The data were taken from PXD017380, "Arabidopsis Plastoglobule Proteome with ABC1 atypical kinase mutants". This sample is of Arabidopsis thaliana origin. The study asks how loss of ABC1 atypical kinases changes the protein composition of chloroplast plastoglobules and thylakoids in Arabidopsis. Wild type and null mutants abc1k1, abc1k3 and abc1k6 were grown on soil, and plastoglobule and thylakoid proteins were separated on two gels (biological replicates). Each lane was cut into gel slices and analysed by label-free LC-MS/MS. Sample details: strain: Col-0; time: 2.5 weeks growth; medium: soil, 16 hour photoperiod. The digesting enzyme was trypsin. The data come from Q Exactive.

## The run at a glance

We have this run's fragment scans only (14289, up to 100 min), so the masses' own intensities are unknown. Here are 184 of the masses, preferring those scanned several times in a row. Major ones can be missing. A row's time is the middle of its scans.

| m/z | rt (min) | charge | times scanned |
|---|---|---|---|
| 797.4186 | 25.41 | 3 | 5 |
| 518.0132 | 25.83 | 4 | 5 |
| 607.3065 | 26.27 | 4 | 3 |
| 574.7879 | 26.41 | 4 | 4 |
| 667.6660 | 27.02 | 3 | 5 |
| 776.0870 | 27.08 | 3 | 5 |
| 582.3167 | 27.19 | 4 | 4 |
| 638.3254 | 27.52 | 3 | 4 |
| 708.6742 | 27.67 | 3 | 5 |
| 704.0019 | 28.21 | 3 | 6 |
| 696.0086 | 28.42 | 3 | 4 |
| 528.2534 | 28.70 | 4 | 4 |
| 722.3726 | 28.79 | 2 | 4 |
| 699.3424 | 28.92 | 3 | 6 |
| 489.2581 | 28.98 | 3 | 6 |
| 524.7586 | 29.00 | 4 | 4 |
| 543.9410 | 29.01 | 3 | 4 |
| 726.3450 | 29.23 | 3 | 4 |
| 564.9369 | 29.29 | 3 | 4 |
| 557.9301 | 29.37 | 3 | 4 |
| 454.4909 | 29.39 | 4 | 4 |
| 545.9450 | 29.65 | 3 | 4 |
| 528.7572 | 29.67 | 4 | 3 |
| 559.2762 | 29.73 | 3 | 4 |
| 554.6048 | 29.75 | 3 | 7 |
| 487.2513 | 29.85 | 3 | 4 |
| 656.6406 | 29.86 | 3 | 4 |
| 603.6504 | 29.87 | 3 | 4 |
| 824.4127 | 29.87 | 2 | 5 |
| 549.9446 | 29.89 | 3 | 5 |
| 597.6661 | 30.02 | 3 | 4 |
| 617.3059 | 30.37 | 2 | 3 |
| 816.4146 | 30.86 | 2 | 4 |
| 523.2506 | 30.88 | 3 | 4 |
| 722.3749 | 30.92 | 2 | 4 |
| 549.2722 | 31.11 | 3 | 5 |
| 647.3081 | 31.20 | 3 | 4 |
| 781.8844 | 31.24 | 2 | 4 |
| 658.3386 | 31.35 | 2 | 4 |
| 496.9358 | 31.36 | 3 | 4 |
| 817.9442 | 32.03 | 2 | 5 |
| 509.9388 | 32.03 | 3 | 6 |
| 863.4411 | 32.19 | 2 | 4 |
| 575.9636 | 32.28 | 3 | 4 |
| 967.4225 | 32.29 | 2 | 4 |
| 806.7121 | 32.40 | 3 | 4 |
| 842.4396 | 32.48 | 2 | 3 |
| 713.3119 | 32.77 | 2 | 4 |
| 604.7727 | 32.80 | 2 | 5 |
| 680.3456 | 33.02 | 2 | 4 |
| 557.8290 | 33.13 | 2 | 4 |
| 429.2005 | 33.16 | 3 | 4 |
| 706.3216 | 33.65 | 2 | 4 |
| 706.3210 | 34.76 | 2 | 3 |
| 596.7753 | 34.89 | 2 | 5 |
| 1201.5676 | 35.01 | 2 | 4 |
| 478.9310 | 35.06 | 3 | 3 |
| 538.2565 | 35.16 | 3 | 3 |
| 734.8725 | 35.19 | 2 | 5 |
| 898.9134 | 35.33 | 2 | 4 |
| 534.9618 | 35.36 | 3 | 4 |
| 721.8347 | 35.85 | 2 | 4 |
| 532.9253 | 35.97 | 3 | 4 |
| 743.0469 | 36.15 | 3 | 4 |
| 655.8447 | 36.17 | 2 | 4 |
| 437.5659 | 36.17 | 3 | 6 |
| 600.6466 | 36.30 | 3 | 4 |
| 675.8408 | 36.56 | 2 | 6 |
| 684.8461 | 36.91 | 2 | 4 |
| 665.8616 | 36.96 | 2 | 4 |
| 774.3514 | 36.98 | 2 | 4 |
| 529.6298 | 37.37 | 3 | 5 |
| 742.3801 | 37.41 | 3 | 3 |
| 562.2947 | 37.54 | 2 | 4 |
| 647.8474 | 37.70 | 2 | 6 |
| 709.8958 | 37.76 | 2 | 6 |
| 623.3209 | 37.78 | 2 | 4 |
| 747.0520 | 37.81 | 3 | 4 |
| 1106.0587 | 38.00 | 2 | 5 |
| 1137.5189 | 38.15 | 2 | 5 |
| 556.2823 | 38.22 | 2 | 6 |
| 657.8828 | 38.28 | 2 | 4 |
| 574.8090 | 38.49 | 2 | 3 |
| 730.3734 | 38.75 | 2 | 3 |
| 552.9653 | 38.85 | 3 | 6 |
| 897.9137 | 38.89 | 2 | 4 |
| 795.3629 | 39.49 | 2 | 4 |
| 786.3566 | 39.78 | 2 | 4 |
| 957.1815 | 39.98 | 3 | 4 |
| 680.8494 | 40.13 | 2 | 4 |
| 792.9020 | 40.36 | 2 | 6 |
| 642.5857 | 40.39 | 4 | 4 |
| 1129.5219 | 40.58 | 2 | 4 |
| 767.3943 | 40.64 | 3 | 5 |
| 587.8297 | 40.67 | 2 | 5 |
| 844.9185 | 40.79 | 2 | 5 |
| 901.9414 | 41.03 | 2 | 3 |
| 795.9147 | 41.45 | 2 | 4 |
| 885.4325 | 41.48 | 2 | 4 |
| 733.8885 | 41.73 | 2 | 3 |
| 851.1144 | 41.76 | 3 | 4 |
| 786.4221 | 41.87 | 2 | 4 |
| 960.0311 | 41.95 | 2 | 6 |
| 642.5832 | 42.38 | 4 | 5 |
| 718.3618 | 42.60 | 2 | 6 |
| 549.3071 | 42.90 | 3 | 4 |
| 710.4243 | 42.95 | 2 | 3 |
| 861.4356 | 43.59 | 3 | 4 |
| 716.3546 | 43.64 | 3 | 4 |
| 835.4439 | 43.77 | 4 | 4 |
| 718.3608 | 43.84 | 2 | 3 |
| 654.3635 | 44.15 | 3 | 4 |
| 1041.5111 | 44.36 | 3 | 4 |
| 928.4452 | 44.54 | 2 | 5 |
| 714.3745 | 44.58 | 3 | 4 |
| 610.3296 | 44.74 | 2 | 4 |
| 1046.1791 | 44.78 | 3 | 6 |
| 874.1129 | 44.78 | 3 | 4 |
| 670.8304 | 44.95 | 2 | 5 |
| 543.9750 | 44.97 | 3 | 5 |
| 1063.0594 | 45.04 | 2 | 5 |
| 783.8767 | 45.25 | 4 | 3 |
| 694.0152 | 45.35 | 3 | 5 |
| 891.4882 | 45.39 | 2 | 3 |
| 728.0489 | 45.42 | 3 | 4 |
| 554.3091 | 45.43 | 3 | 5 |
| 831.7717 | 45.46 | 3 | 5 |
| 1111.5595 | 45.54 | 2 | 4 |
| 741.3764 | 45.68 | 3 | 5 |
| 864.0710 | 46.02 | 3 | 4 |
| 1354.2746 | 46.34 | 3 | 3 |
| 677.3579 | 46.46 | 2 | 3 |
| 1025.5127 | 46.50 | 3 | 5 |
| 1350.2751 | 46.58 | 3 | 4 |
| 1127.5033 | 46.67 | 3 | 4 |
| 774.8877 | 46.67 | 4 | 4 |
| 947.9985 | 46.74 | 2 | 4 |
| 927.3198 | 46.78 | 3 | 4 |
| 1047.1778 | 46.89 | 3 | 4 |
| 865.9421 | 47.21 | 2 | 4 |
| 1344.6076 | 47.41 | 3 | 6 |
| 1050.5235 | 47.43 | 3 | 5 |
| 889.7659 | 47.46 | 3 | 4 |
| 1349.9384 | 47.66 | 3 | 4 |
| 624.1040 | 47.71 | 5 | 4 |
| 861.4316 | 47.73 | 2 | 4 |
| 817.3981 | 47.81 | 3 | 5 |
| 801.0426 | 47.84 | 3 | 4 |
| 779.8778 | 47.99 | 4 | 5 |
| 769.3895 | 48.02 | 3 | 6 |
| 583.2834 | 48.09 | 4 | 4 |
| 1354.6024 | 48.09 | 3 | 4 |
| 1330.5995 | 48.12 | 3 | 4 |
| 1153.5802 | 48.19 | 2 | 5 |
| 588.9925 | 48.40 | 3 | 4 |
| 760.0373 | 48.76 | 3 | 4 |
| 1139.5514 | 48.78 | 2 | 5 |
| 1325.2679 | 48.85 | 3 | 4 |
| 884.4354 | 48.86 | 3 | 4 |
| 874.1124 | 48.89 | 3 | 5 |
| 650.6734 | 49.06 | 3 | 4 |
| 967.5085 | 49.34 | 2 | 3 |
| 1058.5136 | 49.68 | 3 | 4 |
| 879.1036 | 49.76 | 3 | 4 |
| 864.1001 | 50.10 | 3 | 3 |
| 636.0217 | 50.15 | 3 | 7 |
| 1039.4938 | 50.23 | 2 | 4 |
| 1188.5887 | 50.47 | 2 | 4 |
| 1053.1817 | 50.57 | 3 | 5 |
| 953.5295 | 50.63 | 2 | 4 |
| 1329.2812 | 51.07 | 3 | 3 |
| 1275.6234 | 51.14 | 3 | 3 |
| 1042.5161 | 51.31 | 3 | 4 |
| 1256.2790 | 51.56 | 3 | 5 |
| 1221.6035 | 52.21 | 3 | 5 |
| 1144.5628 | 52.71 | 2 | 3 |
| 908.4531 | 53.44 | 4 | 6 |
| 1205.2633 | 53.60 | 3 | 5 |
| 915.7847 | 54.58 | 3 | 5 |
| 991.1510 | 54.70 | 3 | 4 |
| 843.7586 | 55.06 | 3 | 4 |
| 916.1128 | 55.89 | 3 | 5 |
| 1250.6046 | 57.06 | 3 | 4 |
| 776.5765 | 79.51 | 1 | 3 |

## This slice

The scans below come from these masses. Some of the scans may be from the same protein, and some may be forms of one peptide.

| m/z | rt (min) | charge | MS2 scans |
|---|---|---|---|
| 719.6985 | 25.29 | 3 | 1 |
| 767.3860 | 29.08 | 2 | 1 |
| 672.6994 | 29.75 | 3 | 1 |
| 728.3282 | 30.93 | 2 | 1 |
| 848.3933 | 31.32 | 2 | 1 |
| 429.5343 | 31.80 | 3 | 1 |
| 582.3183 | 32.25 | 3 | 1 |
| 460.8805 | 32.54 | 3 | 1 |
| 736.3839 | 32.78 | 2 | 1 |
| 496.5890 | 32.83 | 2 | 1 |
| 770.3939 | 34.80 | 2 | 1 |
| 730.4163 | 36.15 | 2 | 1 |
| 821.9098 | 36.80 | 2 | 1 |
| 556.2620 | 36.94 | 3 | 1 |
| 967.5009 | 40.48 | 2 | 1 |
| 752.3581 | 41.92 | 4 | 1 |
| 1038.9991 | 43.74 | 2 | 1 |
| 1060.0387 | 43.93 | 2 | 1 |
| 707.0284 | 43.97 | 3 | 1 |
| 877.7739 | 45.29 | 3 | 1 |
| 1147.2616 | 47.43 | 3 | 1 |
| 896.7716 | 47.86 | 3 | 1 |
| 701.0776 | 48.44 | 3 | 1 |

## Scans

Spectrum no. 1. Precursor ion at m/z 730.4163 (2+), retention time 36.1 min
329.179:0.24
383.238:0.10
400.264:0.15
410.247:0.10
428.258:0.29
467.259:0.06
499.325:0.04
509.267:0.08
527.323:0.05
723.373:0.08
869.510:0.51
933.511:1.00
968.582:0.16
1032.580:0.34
First choice: TGVAVVPITLM(ox)GTGK
Probability correct: 0.90
Source protein: 1-acyl-sn-glycerol-3-phosphate acyltransferase LPAT1, chloroplastic (LPAT1, Q8GXU8)
Assignments:
329.179:0.24 = none
383.238:0.10 = none
400.264:0.15 = none
410.247:0.10 = none
428.258:0.29 = none
467.259:0.06 = y9²⁺
499.325:0.04 = a6
509.267:0.08 = none
527.323:0.05 = b6
723.373:0.08 = y7
869.510:0.51 = y9-CH4SO
933.511:1.00 = y9
968.582:0.16 = y10-CH4SO
1032.580:0.34 = y10

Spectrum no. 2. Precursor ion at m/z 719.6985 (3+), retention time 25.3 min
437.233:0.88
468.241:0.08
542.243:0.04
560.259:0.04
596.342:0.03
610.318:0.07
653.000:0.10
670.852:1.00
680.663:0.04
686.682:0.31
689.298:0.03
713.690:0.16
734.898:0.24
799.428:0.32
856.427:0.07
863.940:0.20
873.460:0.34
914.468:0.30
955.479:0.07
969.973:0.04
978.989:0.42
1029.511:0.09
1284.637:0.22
First choice: VTETEEKPAALDPSSEAARR
Probability correct: 0.90
Source protein: Small ribosomal subunit protein cS22 (PSRP2, Q8VYM4)
Assignments:
437.233:0.88 = y8²⁺
468.241:0.08 = none
542.243:0.04 = b5-H2O
560.259:0.04 = b5
596.342:0.03 = none
610.318:0.07 = none
653.000:0.10 = y18³⁺
670.852:1.00 = y13²⁺
680.663:0.04 = none
686.682:0.31 = y19³⁺
689.298:0.03 = b6
713.690:0.16 = parent-H2O³⁺
734.898:0.24 = y14²⁺
799.428:0.32 = y15²⁺
856.427:0.07 = y8-NH3
863.940:0.20 = y16²⁺
873.460:0.34 = y8
914.468:0.30 = y17²⁺
955.479:0.07 = none
969.973:0.04 = y18-H2O²⁺
978.989:0.42 = y18²⁺
1029.511:0.09 = y19²⁺
1284.637:0.22 = b12

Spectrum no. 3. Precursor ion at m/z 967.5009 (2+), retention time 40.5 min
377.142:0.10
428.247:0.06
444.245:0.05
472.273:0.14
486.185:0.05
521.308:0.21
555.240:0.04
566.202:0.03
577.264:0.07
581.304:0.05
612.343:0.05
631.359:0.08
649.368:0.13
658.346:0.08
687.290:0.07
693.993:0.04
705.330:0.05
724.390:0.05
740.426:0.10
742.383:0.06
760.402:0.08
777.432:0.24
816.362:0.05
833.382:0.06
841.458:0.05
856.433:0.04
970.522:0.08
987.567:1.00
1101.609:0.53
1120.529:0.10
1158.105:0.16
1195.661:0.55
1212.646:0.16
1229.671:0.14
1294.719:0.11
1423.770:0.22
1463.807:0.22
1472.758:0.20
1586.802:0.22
First choice: SLFNDQQNPIQQFQVK
Probability correct: 0.90
Source protein: Chloroplastic import inner membrane translocase subunit HP30-1 (HP30-1, Q9SCK3)
Assignments:
377.142:0.10 = none
428.247:0.06 = none
444.245:0.05 = none
472.273:0.14 = none
486.185:0.05 = none
521.308:0.21 = y4
555.240:0.04 = none
566.202:0.03 = none
577.264:0.07 = b5
581.304:0.05 = none
612.343:0.05 = none
631.359:0.08 = none
649.368:0.13 = y5
658.346:0.08 = none
687.290:0.07 = none
693.993:0.04 = none
705.330:0.05 = b6
724.390:0.05 = none
740.426:0.10 = none
742.383:0.06 = none
760.402:0.08 = y6-NH3
777.432:0.24 = y6
816.362:0.05 = b7-NH3
833.382:0.06 = b7
841.458:0.05 = none
856.433:0.04 = none
970.522:0.08 = none
987.567:1.00 = y8
1101.609:0.53 = y9
1120.529:0.10 = none
1158.105:0.16 = none
1195.661:0.55 = none
1212.646:0.16 = y10-NH3
1229.671:0.14 = y10
1294.719:0.11 = none
1423.770:0.22 = none
1463.807:0.22 = none
1472.758:0.20 = y12
1586.802:0.22 = y13

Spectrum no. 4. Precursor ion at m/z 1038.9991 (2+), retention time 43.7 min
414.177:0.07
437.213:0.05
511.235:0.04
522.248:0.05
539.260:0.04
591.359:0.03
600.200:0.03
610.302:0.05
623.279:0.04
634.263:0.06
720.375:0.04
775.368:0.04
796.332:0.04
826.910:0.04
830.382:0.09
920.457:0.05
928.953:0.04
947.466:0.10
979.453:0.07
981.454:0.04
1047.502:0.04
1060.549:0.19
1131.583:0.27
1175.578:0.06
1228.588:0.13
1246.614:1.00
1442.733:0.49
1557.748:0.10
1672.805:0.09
First choice: GEDLVC(cam)RDIAVSSM(ox)VSGHK isolated at M+1
Probability correct: 0.30
Source protein: hypothetical protein (AT9943_LOCUS4657, A0A7G2E390), if the peptide is right
Assignments:
414.177:0.07 = none
437.213:0.05 = none
511.235:0.04 = none
522.248:0.05 = none
539.260:0.04 = none
591.359:0.03 = none
600.200:0.03 = none
610.302:0.05 = none
623.279:0.04 = none
634.263:0.06 = none
720.375:0.04 = none
775.368:0.04 = b14²⁺
796.332:0.04 = none
826.910:0.04 = none
830.382:0.09 = b7
920.457:0.05 = none
928.953:0.04 = none
947.466:0.10 = y9
979.453:0.07 = none
981.454:0.04 = none
1047.502:0.04 = none
1060.549:0.19 = none
1131.583:0.27 = y11
1175.578:0.06 = none
1228.588:0.13 = b11
1246.614:1.00 = y12
1442.733:0.49 = none
1557.748:0.10 = none
1672.805:0.09 = none

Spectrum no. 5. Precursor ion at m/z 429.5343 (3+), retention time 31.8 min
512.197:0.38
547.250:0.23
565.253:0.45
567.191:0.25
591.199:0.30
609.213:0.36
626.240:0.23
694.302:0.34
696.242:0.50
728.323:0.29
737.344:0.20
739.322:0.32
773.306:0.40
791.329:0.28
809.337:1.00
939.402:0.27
First choice: AYIEALNEDPK + an aluminium ion in place of three protons (+23.958 Da) (site open)
Probability correct: 0.40
Source protein: Protein THYLAKOID FORMATION 1, chloroplastic (THF1, Q9SKT0), if the peptide is right
Assignments:
512.197:0.38 = y4
547.250:0.23 = none
565.253:0.45 = none
567.191:0.25 = none
591.199:0.30 = none
609.213:0.36 = y5-NH3
626.240:0.23 = y5
694.302:0.34 = none
696.242:0.50 = none
728.323:0.29 = none
737.344:0.20 = none
739.322:0.32 = y6
773.306:0.40 = none
791.329:0.28 = none
809.337:1.00 = none
939.402:0.27 = y8

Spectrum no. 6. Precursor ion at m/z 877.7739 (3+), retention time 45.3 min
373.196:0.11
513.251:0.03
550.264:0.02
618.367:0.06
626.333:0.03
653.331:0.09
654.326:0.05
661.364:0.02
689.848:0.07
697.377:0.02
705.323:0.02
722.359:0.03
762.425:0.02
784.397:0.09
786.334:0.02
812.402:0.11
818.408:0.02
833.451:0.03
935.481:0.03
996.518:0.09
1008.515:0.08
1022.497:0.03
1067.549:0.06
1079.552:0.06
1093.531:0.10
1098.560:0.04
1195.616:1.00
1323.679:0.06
First choice: LFDHIADPVANNAWAYATNFVPGK
Probability correct: 0.99
Source protein: Chlorophyll a-b binding protein 2.4, chloroplastic (LHCB2.4, Q9XF87)
Assignments:
373.196:0.11 = y7-NH3²⁺
513.251:0.03 = b4
550.264:0.02 = none
618.367:0.06 = none
626.333:0.03 = b5
653.331:0.09 = none
654.326:0.05 = b12²⁺
661.364:0.02 = y6
689.848:0.07 = b13²⁺
697.377:0.02 = b6
705.323:0.02 = none
722.359:0.03 = none
762.425:0.02 = y7
784.397:0.09 = a7
786.334:0.02 = none
812.402:0.11 = b7
818.408:0.02 = b15²⁺
833.451:0.03 = y8
935.481:0.03 = none
996.518:0.09 = y9
1008.515:0.08 = b9
1022.497:0.03 = none
1067.549:0.06 = y10
1079.552:0.06 = b10
1093.531:0.10 = none
1098.560:0.04 = none
1195.616:1.00 = none
1323.679:0.06 = none

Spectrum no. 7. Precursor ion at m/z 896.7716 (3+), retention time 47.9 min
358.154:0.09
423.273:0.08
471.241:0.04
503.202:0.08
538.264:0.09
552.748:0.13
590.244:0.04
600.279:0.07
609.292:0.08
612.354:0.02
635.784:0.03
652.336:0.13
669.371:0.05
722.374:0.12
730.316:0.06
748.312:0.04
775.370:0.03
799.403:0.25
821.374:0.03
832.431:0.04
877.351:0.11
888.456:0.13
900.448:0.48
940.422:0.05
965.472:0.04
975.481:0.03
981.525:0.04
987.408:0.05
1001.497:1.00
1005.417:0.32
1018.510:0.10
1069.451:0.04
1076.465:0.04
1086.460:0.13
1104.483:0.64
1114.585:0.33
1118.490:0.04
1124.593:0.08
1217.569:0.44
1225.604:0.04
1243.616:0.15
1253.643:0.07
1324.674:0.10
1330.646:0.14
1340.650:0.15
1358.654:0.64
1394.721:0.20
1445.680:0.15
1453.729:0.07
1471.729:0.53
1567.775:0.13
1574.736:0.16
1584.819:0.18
First choice: SKDSGDGTEQVLLDELTTFNDYIK
Probability correct: 0.99
Source protein: Glutathione S-transferase DHAR3, chloroplastic (DHAR3, Q8LE52)
Assignments:
358.154:0.09 = none
423.273:0.08 = none
471.241:0.04 = none
503.202:0.08 = none
538.264:0.09 = none
552.748:0.13 = b11²⁺
590.244:0.04 = b6
600.279:0.07 = b12-H2O²⁺
609.292:0.08 = b12²⁺
612.354:0.02 = none
635.784:0.03 = none
652.336:0.13 = y5
669.371:0.05 = none
722.374:0.12 = none
730.316:0.06 = none
748.312:0.04 = b8
775.370:0.03 = none
799.403:0.25 = y6
821.374:0.03 = none
832.431:0.04 = none
877.351:0.11 = b9
888.456:0.13 = none
900.448:0.48 = y7
940.422:0.05 = none
965.472:0.04 = none
975.481:0.03 = none
981.525:0.04 = none
987.408:0.05 = b10-H2O
1001.497:1.00 = y8
1005.417:0.32 = b10
1018.510:0.10 = none
1069.451:0.04 = none
1076.465:0.04 = none
1086.460:0.13 = b11-H2O
1104.483:0.64 = b11
1114.585:0.33 = y9
1118.490:0.04 = none
1124.593:0.08 = none
1217.569:0.44 = b12
1225.604:0.04 = y10-H2O
1243.616:0.15 = y10
1253.643:0.07 = none
1324.674:0.10 = none
1330.646:0.14 = b13
1340.650:0.15 = y11-H2O
1358.654:0.64 = y11
1394.721:0.20 = none
1445.680:0.15 = b14
1453.729:0.07 = y12-H2O
1471.729:0.53 = y12
1567.775:0.13 = y13-NH3
1574.736:0.16 = b15
1584.819:0.18 = y13

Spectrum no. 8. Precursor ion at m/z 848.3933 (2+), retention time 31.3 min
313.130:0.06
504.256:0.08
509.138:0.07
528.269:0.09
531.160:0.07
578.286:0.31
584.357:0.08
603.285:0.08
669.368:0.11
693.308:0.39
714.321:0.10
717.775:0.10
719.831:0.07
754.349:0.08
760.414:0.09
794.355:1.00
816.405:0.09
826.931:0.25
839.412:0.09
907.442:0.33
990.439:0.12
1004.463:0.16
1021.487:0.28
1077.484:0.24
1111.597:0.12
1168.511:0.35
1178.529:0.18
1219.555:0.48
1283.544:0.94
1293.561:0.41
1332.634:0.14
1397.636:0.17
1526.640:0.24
First choice: AVELDM(ox)NLTDSDQTK
Probability correct: 0.99
Source protein: At5g55210 (MCO15.16, Q9FLP2)
Assignments:
313.130:0.06 = none
504.256:0.08 = none
509.138:0.07 = none
528.269:0.09 = b5
531.160:0.07 = none
578.286:0.31 = y5
584.357:0.08 = none
603.285:0.08 = none
669.368:0.11 = none
693.308:0.39 = y6
714.321:0.10 = none
717.775:0.10 = none
719.831:0.07 = none
754.349:0.08 = none
760.414:0.09 = none
794.355:1.00 = y7
816.405:0.09 = none
826.931:0.25 = none
839.412:0.09 = none
907.442:0.33 = y8
990.439:0.12 = none
1004.463:0.16 = y9-NH3
1021.487:0.28 = y9
1077.484:0.24 = none
1111.597:0.12 = none
1168.511:0.35 = y10
1178.529:0.18 = none
1219.555:0.48 = y11-CH4SO
1283.544:0.94 = y11
1293.561:0.41 = none
1332.634:0.14 = y12-CH4SO
1397.636:0.17 = none
1526.640:0.24 = none

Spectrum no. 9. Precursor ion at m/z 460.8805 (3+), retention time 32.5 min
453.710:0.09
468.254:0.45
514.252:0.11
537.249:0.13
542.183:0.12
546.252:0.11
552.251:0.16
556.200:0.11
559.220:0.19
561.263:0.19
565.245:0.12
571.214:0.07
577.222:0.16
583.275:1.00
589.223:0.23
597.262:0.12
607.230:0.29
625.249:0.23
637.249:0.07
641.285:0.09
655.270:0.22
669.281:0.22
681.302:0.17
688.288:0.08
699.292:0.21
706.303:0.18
First choice: SQTSASLVDFSSK and an aluminium ion in place of three protons (+23.958 Da), position not fixed by the fragments
Probability correct: 0.40
Source protein: Protein THYLAKOID FORMATION 1, chloroplastic (THF1, Q9SKT0), if the peptide is right
Assignments:
453.710:0.09 = y8²⁺
468.254:0.45 = y4
514.252:0.11 = none
537.249:0.13 = none
542.183:0.12 = none
546.252:0.11 = none
552.251:0.16 = none
556.200:0.11 = none
559.220:0.19 = none
561.263:0.19 = none
565.245:0.12 = none
571.214:0.07 = none
577.222:0.16 = none
583.275:1.00 = y11²⁺
589.223:0.23 = y5-H2O
597.262:0.12 = none
607.230:0.29 = y5
625.249:0.23 = none
637.249:0.07 = none
641.285:0.09 = none
655.270:0.22 = none
669.281:0.22 = none
681.302:0.17 = none
688.288:0.08 = y6-H2O
699.292:0.21 = none
706.303:0.18 = y6

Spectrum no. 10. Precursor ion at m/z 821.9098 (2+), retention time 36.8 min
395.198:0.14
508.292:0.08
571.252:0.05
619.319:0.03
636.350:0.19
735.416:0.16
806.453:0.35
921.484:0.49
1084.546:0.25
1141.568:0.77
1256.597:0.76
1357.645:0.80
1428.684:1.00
First choice: TLATDGYDAVQIGYR
Probability correct: 0.99
Source protein: Large ribosomal subunit protein uL3c (RPL3A, Q9SKX4)
Assignments:
395.198:0.14 = none
508.292:0.08 = y4
571.252:0.05 = none
619.319:0.03 = y5-NH3
636.350:0.19 = y5
735.416:0.16 = y6
806.453:0.35 = y7
921.484:0.49 = y8
1084.546:0.25 = y9
1141.568:0.77 = y10
1256.597:0.76 = y11
1357.645:0.80 = y12
1428.684:1.00 = y13

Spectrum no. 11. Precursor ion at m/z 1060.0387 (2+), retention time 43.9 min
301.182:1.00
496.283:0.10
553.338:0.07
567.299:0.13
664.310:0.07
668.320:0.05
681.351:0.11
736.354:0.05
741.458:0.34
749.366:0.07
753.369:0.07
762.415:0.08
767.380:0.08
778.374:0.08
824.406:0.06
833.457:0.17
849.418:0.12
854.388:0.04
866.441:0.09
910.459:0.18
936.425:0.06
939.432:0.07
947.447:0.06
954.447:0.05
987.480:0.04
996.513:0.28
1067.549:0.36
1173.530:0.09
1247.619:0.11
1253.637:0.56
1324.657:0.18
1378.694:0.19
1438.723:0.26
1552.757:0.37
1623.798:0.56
Relative to scan 6, this peptide measures about 512.24 Da lighter. Recurring here: scan 6's y7, y8, y9 and y10. Shifted by that mass: scan 6's b9 to 496.283 (b5 here).
First choice: IADPVANNAWAYATNFVPGK
Probability correct: 0.99
Source protein: Chlorophyll a-b binding protein 2.4, chloroplastic (LHCB2.4, Q9XF87)
Assignments:
301.182:1.00 = y3
496.283:0.10 = b5
553.338:0.07 = none
567.299:0.13 = none
664.310:0.07 = none
668.320:0.05 = none
681.351:0.11 = b7
736.354:0.05 = none
741.458:0.34 = none
749.366:0.07 = none
753.369:0.07 = none
762.415:0.08 = y7
767.380:0.08 = none
778.374:0.08 = b8-NH3
824.406:0.06 = none
833.457:0.17 = y8
849.418:0.12 = b9-NH3
854.388:0.04 = none
866.441:0.09 = b9
910.459:0.18 = y17²⁺
936.425:0.06 = none
939.432:0.07 = none
947.447:0.06 = none
954.447:0.05 = none
987.480:0.04 = none
996.513:0.28 = y9
1067.549:0.36 = y10
1173.530:0.09 = none
1247.619:0.11 = none
1253.637:0.56 = y11
1324.657:0.18 = y12
1378.694:0.19 = none
1438.723:0.26 = y13
1552.757:0.37 = y14
1623.798:0.56 = y15

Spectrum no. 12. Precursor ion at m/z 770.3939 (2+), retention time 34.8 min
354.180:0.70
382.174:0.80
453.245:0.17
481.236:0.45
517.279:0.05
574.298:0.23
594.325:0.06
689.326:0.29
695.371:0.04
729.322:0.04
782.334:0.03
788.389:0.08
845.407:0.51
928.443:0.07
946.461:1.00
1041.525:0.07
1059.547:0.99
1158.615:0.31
First choice: (pyro)-QGGGVVITGVDGGGNAAK
Probability correct: 0.90
Source protein: Rubredoxin family protein (AN1_LOCUS22495, A0A5S9Y595)
Assignments:
354.180:0.70 = a5
382.174:0.80 = b5
453.245:0.17 = a6
481.236:0.45 = b6
517.279:0.05 = y6
574.298:0.23 = y7
594.325:0.06 = b7
689.326:0.29 = y8
695.371:0.04 = b8
729.322:0.04 = none
782.334:0.03 = none
788.389:0.08 = y9
845.407:0.51 = y10
928.443:0.07 = y11-H2O
946.461:1.00 = y11
1041.525:0.07 = y12-H2O
1059.547:0.99 = y12
1158.615:0.31 = y13

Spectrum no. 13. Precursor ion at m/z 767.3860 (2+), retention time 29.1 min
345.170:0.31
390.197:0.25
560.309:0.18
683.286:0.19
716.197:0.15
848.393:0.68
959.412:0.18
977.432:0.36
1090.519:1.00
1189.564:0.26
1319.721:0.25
First choice: VSGTVLEGGC(pam)AVDKQ
Probability correct: 0.35
Source protein: Chloroplast processing peptidase (PLSP1, Q8H0W1), if the peptide is right
Assignments:
345.170:0.31 = none
390.197:0.25 = y3
560.309:0.18 = none
683.286:0.19 = none
716.197:0.15 = none
848.393:0.68 = y8
959.412:0.18 = none
977.432:0.36 = y9
1090.519:1.00 = y10
1189.564:0.26 = none
1319.721:0.25 = none

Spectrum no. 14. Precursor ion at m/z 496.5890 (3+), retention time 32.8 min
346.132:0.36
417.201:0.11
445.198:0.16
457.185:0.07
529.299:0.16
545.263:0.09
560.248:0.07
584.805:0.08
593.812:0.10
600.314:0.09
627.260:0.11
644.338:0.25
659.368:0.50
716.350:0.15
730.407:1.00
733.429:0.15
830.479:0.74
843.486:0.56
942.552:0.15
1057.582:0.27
First choice: AETEDVIAGW(ox)RPK
Probability correct: 0.55
Runners-up: AETEDVIAGWRP(ox)K, probability 0.15
Source protein: Glutathione S-transferase DHAR3, chloroplastic (DHAR3, Q8LE52), if the peptide is right
Assignments under the best match:
346.132:0.36 = none
417.201:0.11 = none
445.198:0.16 = none
457.185:0.07 = none
529.299:0.16 = y9²⁺
545.263:0.09 = none
560.248:0.07 = none
584.805:0.08 = y10-H2O²⁺
593.812:0.10 = y10²⁺
600.314:0.09 = none
627.260:0.11 = b6-H2O
644.338:0.25 = y11²⁺
659.368:0.50 = y5
716.350:0.15 = none
730.407:1.00 = y6
733.429:0.15 = none
830.479:0.74 = none
843.486:0.56 = y7
942.552:0.15 = y8
1057.582:0.27 = y9

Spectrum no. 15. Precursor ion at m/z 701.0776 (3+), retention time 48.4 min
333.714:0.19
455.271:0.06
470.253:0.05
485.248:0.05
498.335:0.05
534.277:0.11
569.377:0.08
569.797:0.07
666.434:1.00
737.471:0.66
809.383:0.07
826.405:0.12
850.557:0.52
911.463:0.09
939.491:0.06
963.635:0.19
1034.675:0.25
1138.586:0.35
First choice: NININEQLQALIAPAILPR
Probability correct: 0.99
Source protein: Probable plastid-lipid-associated protein 10, chloroplastic (PAP10, Q8W4F1)
Assignments:
333.714:0.19 = y6²⁺
455.271:0.06 = none
470.253:0.05 = none
485.248:0.05 = none
498.335:0.05 = y4
534.277:0.11 = none
569.377:0.08 = y5
569.797:0.07 = none
666.434:1.00 = y6
737.471:0.66 = y7
809.383:0.07 = b7-NH3
826.405:0.12 = b7
850.557:0.52 = y8
911.463:0.09 = none
939.491:0.06 = b8
963.635:0.19 = y9
1034.675:0.25 = y10
1138.586:0.35 = b10

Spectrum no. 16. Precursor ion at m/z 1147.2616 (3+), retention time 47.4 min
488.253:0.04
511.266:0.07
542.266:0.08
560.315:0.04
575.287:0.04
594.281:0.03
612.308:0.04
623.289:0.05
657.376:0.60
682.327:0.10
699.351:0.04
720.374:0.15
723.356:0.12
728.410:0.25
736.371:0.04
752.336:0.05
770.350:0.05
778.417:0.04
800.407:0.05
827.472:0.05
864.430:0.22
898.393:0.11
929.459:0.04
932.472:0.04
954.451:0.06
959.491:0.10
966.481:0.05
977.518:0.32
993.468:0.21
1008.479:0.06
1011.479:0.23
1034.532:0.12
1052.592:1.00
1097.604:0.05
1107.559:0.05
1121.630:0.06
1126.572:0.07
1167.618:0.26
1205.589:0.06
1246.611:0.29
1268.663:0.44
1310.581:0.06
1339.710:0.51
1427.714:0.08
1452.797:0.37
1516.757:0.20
First choice: QLAVM(ox)SAFLGPDQAATEQLLATDPQVAPWVQK
Probability correct: 0.90
Source protein: Thylakoid lumenal 29 kDa protein, chloroplastic (TL29, P82281)
Assignments:
488.253:0.04 = none
511.266:0.07 = int(PWVQ)
542.266:0.08 = b5-NH3
560.315:0.04 = y4
575.287:0.04 = none
594.281:0.03 = none
612.308:0.04 = none
623.289:0.05 = none
657.376:0.60 = y5
682.327:0.10 = none
699.351:0.04 = b7-H2O
720.374:0.15 = none
723.356:0.12 = none
728.410:0.25 = y6
736.371:0.04 = none
752.336:0.05 = none
770.350:0.05 = none
778.417:0.04 = none
800.407:0.05 = none
827.472:0.05 = y7
864.430:0.22 = b8
898.393:0.11 = none
929.459:0.04 = none
932.472:0.04 = none
954.451:0.06 = none
959.491:0.10 = b9-H2O
966.481:0.05 = none
977.518:0.32 = b9
993.468:0.21 = none
1008.479:0.06 = none
1011.479:0.23 = none
1034.532:0.12 = b10
1052.592:1.00 = y9
1097.604:0.05 = none
1107.559:0.05 = none
1121.630:0.06 = none
1126.572:0.07 = none
1167.618:0.26 = y10
1205.589:0.06 = none
1246.611:0.29 = b12
1268.663:0.44 = y11
1310.581:0.06 = none
1339.710:0.51 = y12
1427.714:0.08 = b14-H2O
1452.797:0.37 = y13
1516.757:0.20 = b15

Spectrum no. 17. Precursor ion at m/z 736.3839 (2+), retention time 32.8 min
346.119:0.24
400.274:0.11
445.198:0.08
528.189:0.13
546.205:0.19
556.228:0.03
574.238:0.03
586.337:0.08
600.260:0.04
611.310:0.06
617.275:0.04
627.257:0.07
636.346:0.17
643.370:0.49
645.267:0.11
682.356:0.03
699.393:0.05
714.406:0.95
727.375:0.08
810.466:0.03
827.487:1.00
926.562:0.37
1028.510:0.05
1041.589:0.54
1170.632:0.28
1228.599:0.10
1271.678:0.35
First choice: AETEDVIAGWRPK
Probability correct: 0.99
Source protein: Glutathione S-transferase DHAR3, chloroplastic (DHAR3, Q8LE52)
Assignments:
346.119:0.24 = none
400.274:0.11 = y3
445.198:0.08 = none
528.189:0.13 = b5-H2O
546.205:0.19 = b5
556.228:0.03 = none
574.238:0.03 = none
586.337:0.08 = none
600.260:0.04 = none
611.310:0.06 = none
617.275:0.04 = a6
627.257:0.07 = b6-H2O
636.346:0.17 = y11²⁺
643.370:0.49 = y5
645.267:0.11 = b6
682.356:0.03 = none
699.393:0.05 = none
714.406:0.95 = y6
727.375:0.08 = parent-H2O²⁺
810.466:0.03 = y7-NH3
827.487:1.00 = y7
926.562:0.37 = y8
1028.510:0.05 = none
1041.589:0.54 = y9
1170.632:0.28 = y10
1228.599:0.10 = b11
1271.678:0.35 = y11

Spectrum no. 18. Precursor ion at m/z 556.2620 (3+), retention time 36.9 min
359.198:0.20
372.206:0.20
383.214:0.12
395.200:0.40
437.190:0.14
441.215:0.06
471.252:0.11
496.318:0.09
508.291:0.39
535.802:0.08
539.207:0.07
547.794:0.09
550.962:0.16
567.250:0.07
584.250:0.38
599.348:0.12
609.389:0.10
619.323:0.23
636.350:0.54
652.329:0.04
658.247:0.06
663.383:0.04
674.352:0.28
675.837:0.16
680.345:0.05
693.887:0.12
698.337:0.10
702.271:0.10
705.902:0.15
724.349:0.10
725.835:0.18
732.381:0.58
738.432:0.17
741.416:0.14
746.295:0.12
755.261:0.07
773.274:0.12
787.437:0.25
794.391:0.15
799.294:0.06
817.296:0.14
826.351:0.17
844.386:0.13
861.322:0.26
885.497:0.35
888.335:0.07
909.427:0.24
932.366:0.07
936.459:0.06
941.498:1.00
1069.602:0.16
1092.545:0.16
First choice: TLATDGYDAVQIGYR + an aluminium ion in place of three protons (+23.958 Da) (site open)
Probability correct: 0.40
Source protein: Large ribosomal subunit protein uL3c (RPL3A, Q9SKX4), if the peptide is right
Assignments:
359.198:0.20 = none
372.206:0.20 = none
383.214:0.12 = none
395.200:0.40 = y3
437.190:0.14 = none
441.215:0.06 = none
471.252:0.11 = none
496.318:0.09 = none
508.291:0.39 = y4
535.802:0.08 = none
539.207:0.07 = none
547.794:0.09 = none
550.962:0.16 = none
567.250:0.07 = none
584.250:0.38 = none
599.348:0.12 = none
609.389:0.10 = none
619.323:0.23 = y5-NH3
636.350:0.54 = y5
652.329:0.04 = none
658.247:0.06 = none
663.383:0.04 = none
674.352:0.28 = none
675.837:0.16 = none
680.345:0.05 = none
693.887:0.12 = none
698.337:0.10 = none
702.271:0.10 = none
705.902:0.15 = none
724.349:0.10 = none
725.835:0.18 = none
732.381:0.58 = none
738.432:0.17 = none
741.416:0.14 = none
746.295:0.12 = b7
755.261:0.07 = none
773.274:0.12 = none
787.437:0.25 = none
794.391:0.15 = none
799.294:0.06 = none
817.296:0.14 = none
826.351:0.17 = none
844.386:0.13 = none
861.322:0.26 = b8
885.497:0.35 = none
888.335:0.07 = none
909.427:0.24 = none
932.366:0.07 = b9
936.459:0.06 = none
941.498:1.00 = none
1069.602:0.16 = none
1092.545:0.16 = none

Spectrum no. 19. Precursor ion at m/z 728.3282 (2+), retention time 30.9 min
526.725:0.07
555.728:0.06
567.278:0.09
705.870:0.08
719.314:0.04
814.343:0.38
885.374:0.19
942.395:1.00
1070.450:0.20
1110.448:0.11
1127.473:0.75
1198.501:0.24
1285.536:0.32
First choice: GISAGQGASC(cam)GFGMR
Probability correct: 0.99
Source protein: Large ribosomal subunit protein uL15c (RPL15, P25873)
Assignments:
526.725:0.07 = y10-H2O²⁺
555.728:0.06 = y11-NH3²⁺
567.278:0.09 = y5
705.870:0.08 = none
719.314:0.04 = parent-H2O²⁺
814.343:0.38 = y7
885.374:0.19 = y8
942.395:1.00 = y9
1070.450:0.20 = y10
1110.448:0.11 = y11-NH3
1127.473:0.75 = y11
1198.501:0.24 = y12
1285.536:0.32 = y13

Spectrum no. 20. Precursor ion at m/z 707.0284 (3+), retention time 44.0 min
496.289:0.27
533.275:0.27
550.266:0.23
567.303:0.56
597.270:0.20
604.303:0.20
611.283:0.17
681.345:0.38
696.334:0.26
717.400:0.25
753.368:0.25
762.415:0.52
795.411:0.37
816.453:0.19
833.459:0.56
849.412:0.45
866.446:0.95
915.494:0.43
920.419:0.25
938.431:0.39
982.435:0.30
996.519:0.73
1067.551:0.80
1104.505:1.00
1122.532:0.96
Same neutral mass as scan 11, in a different charge state and at about the same time. Recurring here: that scan's b7, b9, y7, y8, y9 and y10.
First choice: IADPVANNAWAYATNFVPGK
Probability correct: 0.90
Source protein: Chlorophyll a-b binding protein 2.4, chloroplastic (LHCB2.4, Q9XF87)
Assignments:
496.289:0.27 = none
533.275:0.27 = none
550.266:0.23 = none
567.303:0.56 = b6
597.270:0.20 = none
604.303:0.20 = none
611.283:0.17 = none
681.345:0.38 = b7
696.334:0.26 = none
717.400:0.25 = none
753.368:0.25 = none
762.415:0.52 = y7
795.411:0.37 = b8
816.453:0.19 = none
833.459:0.56 = y8
849.412:0.45 = b9-NH3
866.446:0.95 = b9
915.494:0.43 = none
920.419:0.25 = none
938.431:0.39 = none
982.435:0.30 = none
996.519:0.73 = y9
1067.551:0.80 = y10
1104.505:1.00 = none
1122.532:0.96 = none

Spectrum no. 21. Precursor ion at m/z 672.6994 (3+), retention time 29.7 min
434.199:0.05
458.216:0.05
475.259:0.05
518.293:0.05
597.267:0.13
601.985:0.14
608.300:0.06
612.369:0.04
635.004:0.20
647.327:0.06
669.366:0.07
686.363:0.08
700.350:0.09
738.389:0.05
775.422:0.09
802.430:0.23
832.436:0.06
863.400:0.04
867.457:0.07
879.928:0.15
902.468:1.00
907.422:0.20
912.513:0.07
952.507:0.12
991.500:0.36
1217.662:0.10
First choice: LVAEKEELLSEKEEEIK
Probability correct: 0.99
Source protein: GrpE protein homolog 2, mitochondrial (Mge2, Q8LB47)
Assignments:
434.199:0.05 = none
458.216:0.05 = none
475.259:0.05 = none
518.293:0.05 = none
597.267:0.13 = none
601.985:0.14 = y15³⁺
608.300:0.06 = none
612.369:0.04 = none
635.004:0.20 = y16³⁺
647.327:0.06 = y5
669.366:0.07 = none
686.363:0.08 = none
700.350:0.09 = none
738.389:0.05 = y12²⁺
775.422:0.09 = y6
802.430:0.23 = y13²⁺
832.436:0.06 = none
863.400:0.04 = none
867.457:0.07 = none
879.928:0.15 = none
902.468:1.00 = y15²⁺
907.422:0.20 = none
912.513:0.07 = b8
952.507:0.12 = none
991.500:0.36 = y8
1217.662:0.10 = y10

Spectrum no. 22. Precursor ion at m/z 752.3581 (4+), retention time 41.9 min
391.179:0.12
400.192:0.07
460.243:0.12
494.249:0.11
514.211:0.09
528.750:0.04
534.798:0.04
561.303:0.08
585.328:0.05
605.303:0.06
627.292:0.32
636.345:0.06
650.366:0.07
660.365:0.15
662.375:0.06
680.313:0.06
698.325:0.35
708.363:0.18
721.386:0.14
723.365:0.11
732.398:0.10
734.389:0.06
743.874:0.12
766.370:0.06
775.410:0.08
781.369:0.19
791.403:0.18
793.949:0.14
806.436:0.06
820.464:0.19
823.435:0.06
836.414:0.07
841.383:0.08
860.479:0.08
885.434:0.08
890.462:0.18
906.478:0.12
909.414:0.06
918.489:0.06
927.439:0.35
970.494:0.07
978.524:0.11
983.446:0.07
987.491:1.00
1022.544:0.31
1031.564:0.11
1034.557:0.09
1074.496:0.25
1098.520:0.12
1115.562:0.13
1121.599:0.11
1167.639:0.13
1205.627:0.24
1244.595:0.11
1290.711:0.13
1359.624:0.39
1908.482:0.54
First choice: HNFDLATQFFQQAVDEQPDNTHYLK
Probability correct: 0.90
Source protein: Mitochondrial import receptor subunit TOM20-3 (TOM20-3, P82874)
Assignments:
391.179:0.12 = b7-H2O²⁺
400.192:0.07 = b7²⁺
460.243:0.12 = none
494.249:0.11 = y8²⁺
514.211:0.09 = b4
528.750:0.04 = b9-H2O²⁺
534.798:0.04 = none
561.303:0.08 = none
585.328:0.05 = none
605.303:0.06 = none
627.292:0.32 = b5
636.345:0.06 = none
650.366:0.07 = none
660.365:0.15 = none
662.375:0.06 = none
680.313:0.06 = y11²⁺
698.325:0.35 = b6
708.363:0.18 = none
721.386:0.14 = none
723.365:0.11 = none
732.398:0.10 = none
734.389:0.06 = none
743.874:0.12 = none
766.370:0.06 = none
775.410:0.08 = y6
781.369:0.19 = b7-H2O
791.403:0.18 = none
793.949:0.14 = none
806.436:0.06 = none
820.464:0.19 = none
823.435:0.06 = none
836.414:0.07 = none
841.383:0.08 = none
860.479:0.08 = none
885.434:0.08 = none
890.462:0.18 = none
906.478:0.12 = none
909.414:0.06 = b8-H2O
918.489:0.06 = none
927.439:0.35 = b8
970.494:0.07 = none
978.524:0.11 = none
983.446:0.07 = none
987.491:1.00 = y8
1022.544:0.31 = none
1031.564:0.11 = none
1034.557:0.09 = none
1074.496:0.25 = b9
1098.520:0.12 = y9-NH3
1115.562:0.13 = y9
1121.599:0.11 = none
1167.639:0.13 = none
1205.627:0.24 = none
1244.595:0.11 = y10
1290.711:0.13 = none
1359.624:0.39 = y11
1908.482:0.54 = none

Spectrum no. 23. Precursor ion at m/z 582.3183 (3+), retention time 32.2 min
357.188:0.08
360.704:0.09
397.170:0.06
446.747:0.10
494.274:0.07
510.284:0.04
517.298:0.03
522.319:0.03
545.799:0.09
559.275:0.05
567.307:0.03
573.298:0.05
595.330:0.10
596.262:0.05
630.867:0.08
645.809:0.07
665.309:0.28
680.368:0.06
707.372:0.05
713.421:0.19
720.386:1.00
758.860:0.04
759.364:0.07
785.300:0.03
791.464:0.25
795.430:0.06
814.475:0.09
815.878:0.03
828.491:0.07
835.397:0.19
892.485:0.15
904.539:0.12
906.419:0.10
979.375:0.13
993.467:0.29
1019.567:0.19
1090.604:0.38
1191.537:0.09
First choice: AAQDVAVADLAPTHPIR
Probability correct: 0.90
Source protein: 14-3-3-like protein G-BOX factor 14 kappa (GRF8, P48348)
Assignments:
357.188:0.08 = none
360.704:0.09 = none
397.170:0.06 = none
446.747:0.10 = none
494.274:0.07 = none
510.284:0.04 = y9²⁺
517.298:0.03 = none
522.319:0.03 = y4
545.799:0.09 = y10²⁺
559.275:0.05 = none
567.307:0.03 = none
573.298:0.05 = none
595.330:0.10 = y11²⁺
596.262:0.05 = none
630.867:0.08 = y12²⁺
645.809:0.07 = none
665.309:0.28 = none
680.368:0.06 = none
707.372:0.05 = none
713.421:0.19 = none
720.386:1.00 = none
758.860:0.04 = none
759.364:0.07 = none
785.300:0.03 = none
791.464:0.25 = y7
795.430:0.06 = none
814.475:0.09 = none
815.878:0.03 = none
828.491:0.07 = none
835.397:0.19 = none
892.485:0.15 = none
904.539:0.12 = y8
906.419:0.10 = none
979.375:0.13 = none
993.467:0.29 = none
1019.567:0.19 = y9
1090.604:0.38 = y10
1191.537:0.09 = none

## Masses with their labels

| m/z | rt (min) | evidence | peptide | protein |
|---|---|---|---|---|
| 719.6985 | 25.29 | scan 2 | VTETEEKPAALDPSSEAARR | PSRP2 |
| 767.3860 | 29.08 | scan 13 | VSGTVLEGGC(pam)AVDKQ (only a guess) | PLSP1, if the peptide is right |
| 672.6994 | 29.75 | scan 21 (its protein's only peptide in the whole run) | LVAEKEELLSEKEEEIK | Mge2 (rests on one peptide) |
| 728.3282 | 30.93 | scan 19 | GISAGQGASC(cam)GFGMR | RPL15 |
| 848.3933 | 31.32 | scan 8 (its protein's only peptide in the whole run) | AVELDM(ox)NLTDSDQTK | MCO15.16 (rests on one peptide) |
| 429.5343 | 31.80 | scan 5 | AYIEALNEDPK and an aluminium ion in place of three protons (+23.958 Da), position not fixed by the fragments (only a guess) | THF1, if the peptide is right |
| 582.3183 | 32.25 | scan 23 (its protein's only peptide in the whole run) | AAQDVAVADLAPTHPIR | GRF8 (rests on one peptide) |
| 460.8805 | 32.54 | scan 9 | SQTSASLVDFSSK + an aluminium ion in place of three protons (+23.958 Da) (site open) (only a guess) | THF1, if the peptide is right |
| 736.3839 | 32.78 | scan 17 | AETEDVIAGWRPK | DHAR3 |
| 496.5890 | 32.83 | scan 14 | AETEDVIAGW(ox)RPK (uncertain) | DHAR3, if the peptide is right |
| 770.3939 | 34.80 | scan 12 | (pyro)-QGGGVVITGVDGGGNAAK | Rubredoxin family protein (A0A5S9Y595) |
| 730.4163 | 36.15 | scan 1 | TGVAVVPITLM(ox)GTGK | LPAT1 |
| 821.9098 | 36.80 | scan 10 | TLATDGYDAVQIGYR | RPL3A |
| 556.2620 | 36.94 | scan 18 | TLATDGYDAVQIGYR, carrying an aluminium ion in place of three protons (+23.958 Da) at an undetermined site (only a guess) | RPL3A, if the peptide is right |
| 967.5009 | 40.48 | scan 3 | SLFNDQQNPIQQFQVK | HP30-1 |
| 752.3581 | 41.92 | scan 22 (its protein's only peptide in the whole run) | HNFDLATQFFQQAVDEQPDNTHYLK | TOM20-3 (rests on one peptide) |
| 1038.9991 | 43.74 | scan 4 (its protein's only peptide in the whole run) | GEDLVC(cam)RDIAVSSM(ox)VSGHK isolated at M+1 (only a guess) | hypothetical protein (A0A7G2E390), if the peptide is right (rests on one peptide) |
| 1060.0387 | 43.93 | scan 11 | IADPVANNAWAYATNFVPGK | LHCB2.4 |
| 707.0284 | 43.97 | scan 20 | IADPVANNAWAYATNFVPGK | LHCB2.4 |
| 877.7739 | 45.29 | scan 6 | LFDHIADPVANNAWAYATNFVPGK | LHCB2.4 |
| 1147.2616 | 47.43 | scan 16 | QLAVM(ox)SAFLGPDQAATEQLLATDPQVAPWVQK | TL29 |
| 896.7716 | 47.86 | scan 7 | SKDSGDGTEQVLLDELTTFNDYIK | DHAR3 |
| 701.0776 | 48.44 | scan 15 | NININEQLQALIAPAILPR | PAP10 |

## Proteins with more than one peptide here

- Scans 6, 11 and 20: 2 peptides of Chlorophyll a-b binding protein 2.4, chloroplastic (LHCB2.4, Q9XF87). These scans cover residues 243-266 of its 266 residues.
- Scans 7 and 17: 2 peptides of Glutathione S-transferase DHAR3, chloroplastic (DHAR3, Q8LE52). These scans cover residues 158-181 and 243-255 of its 258 residues. Scan 14 may belong here too.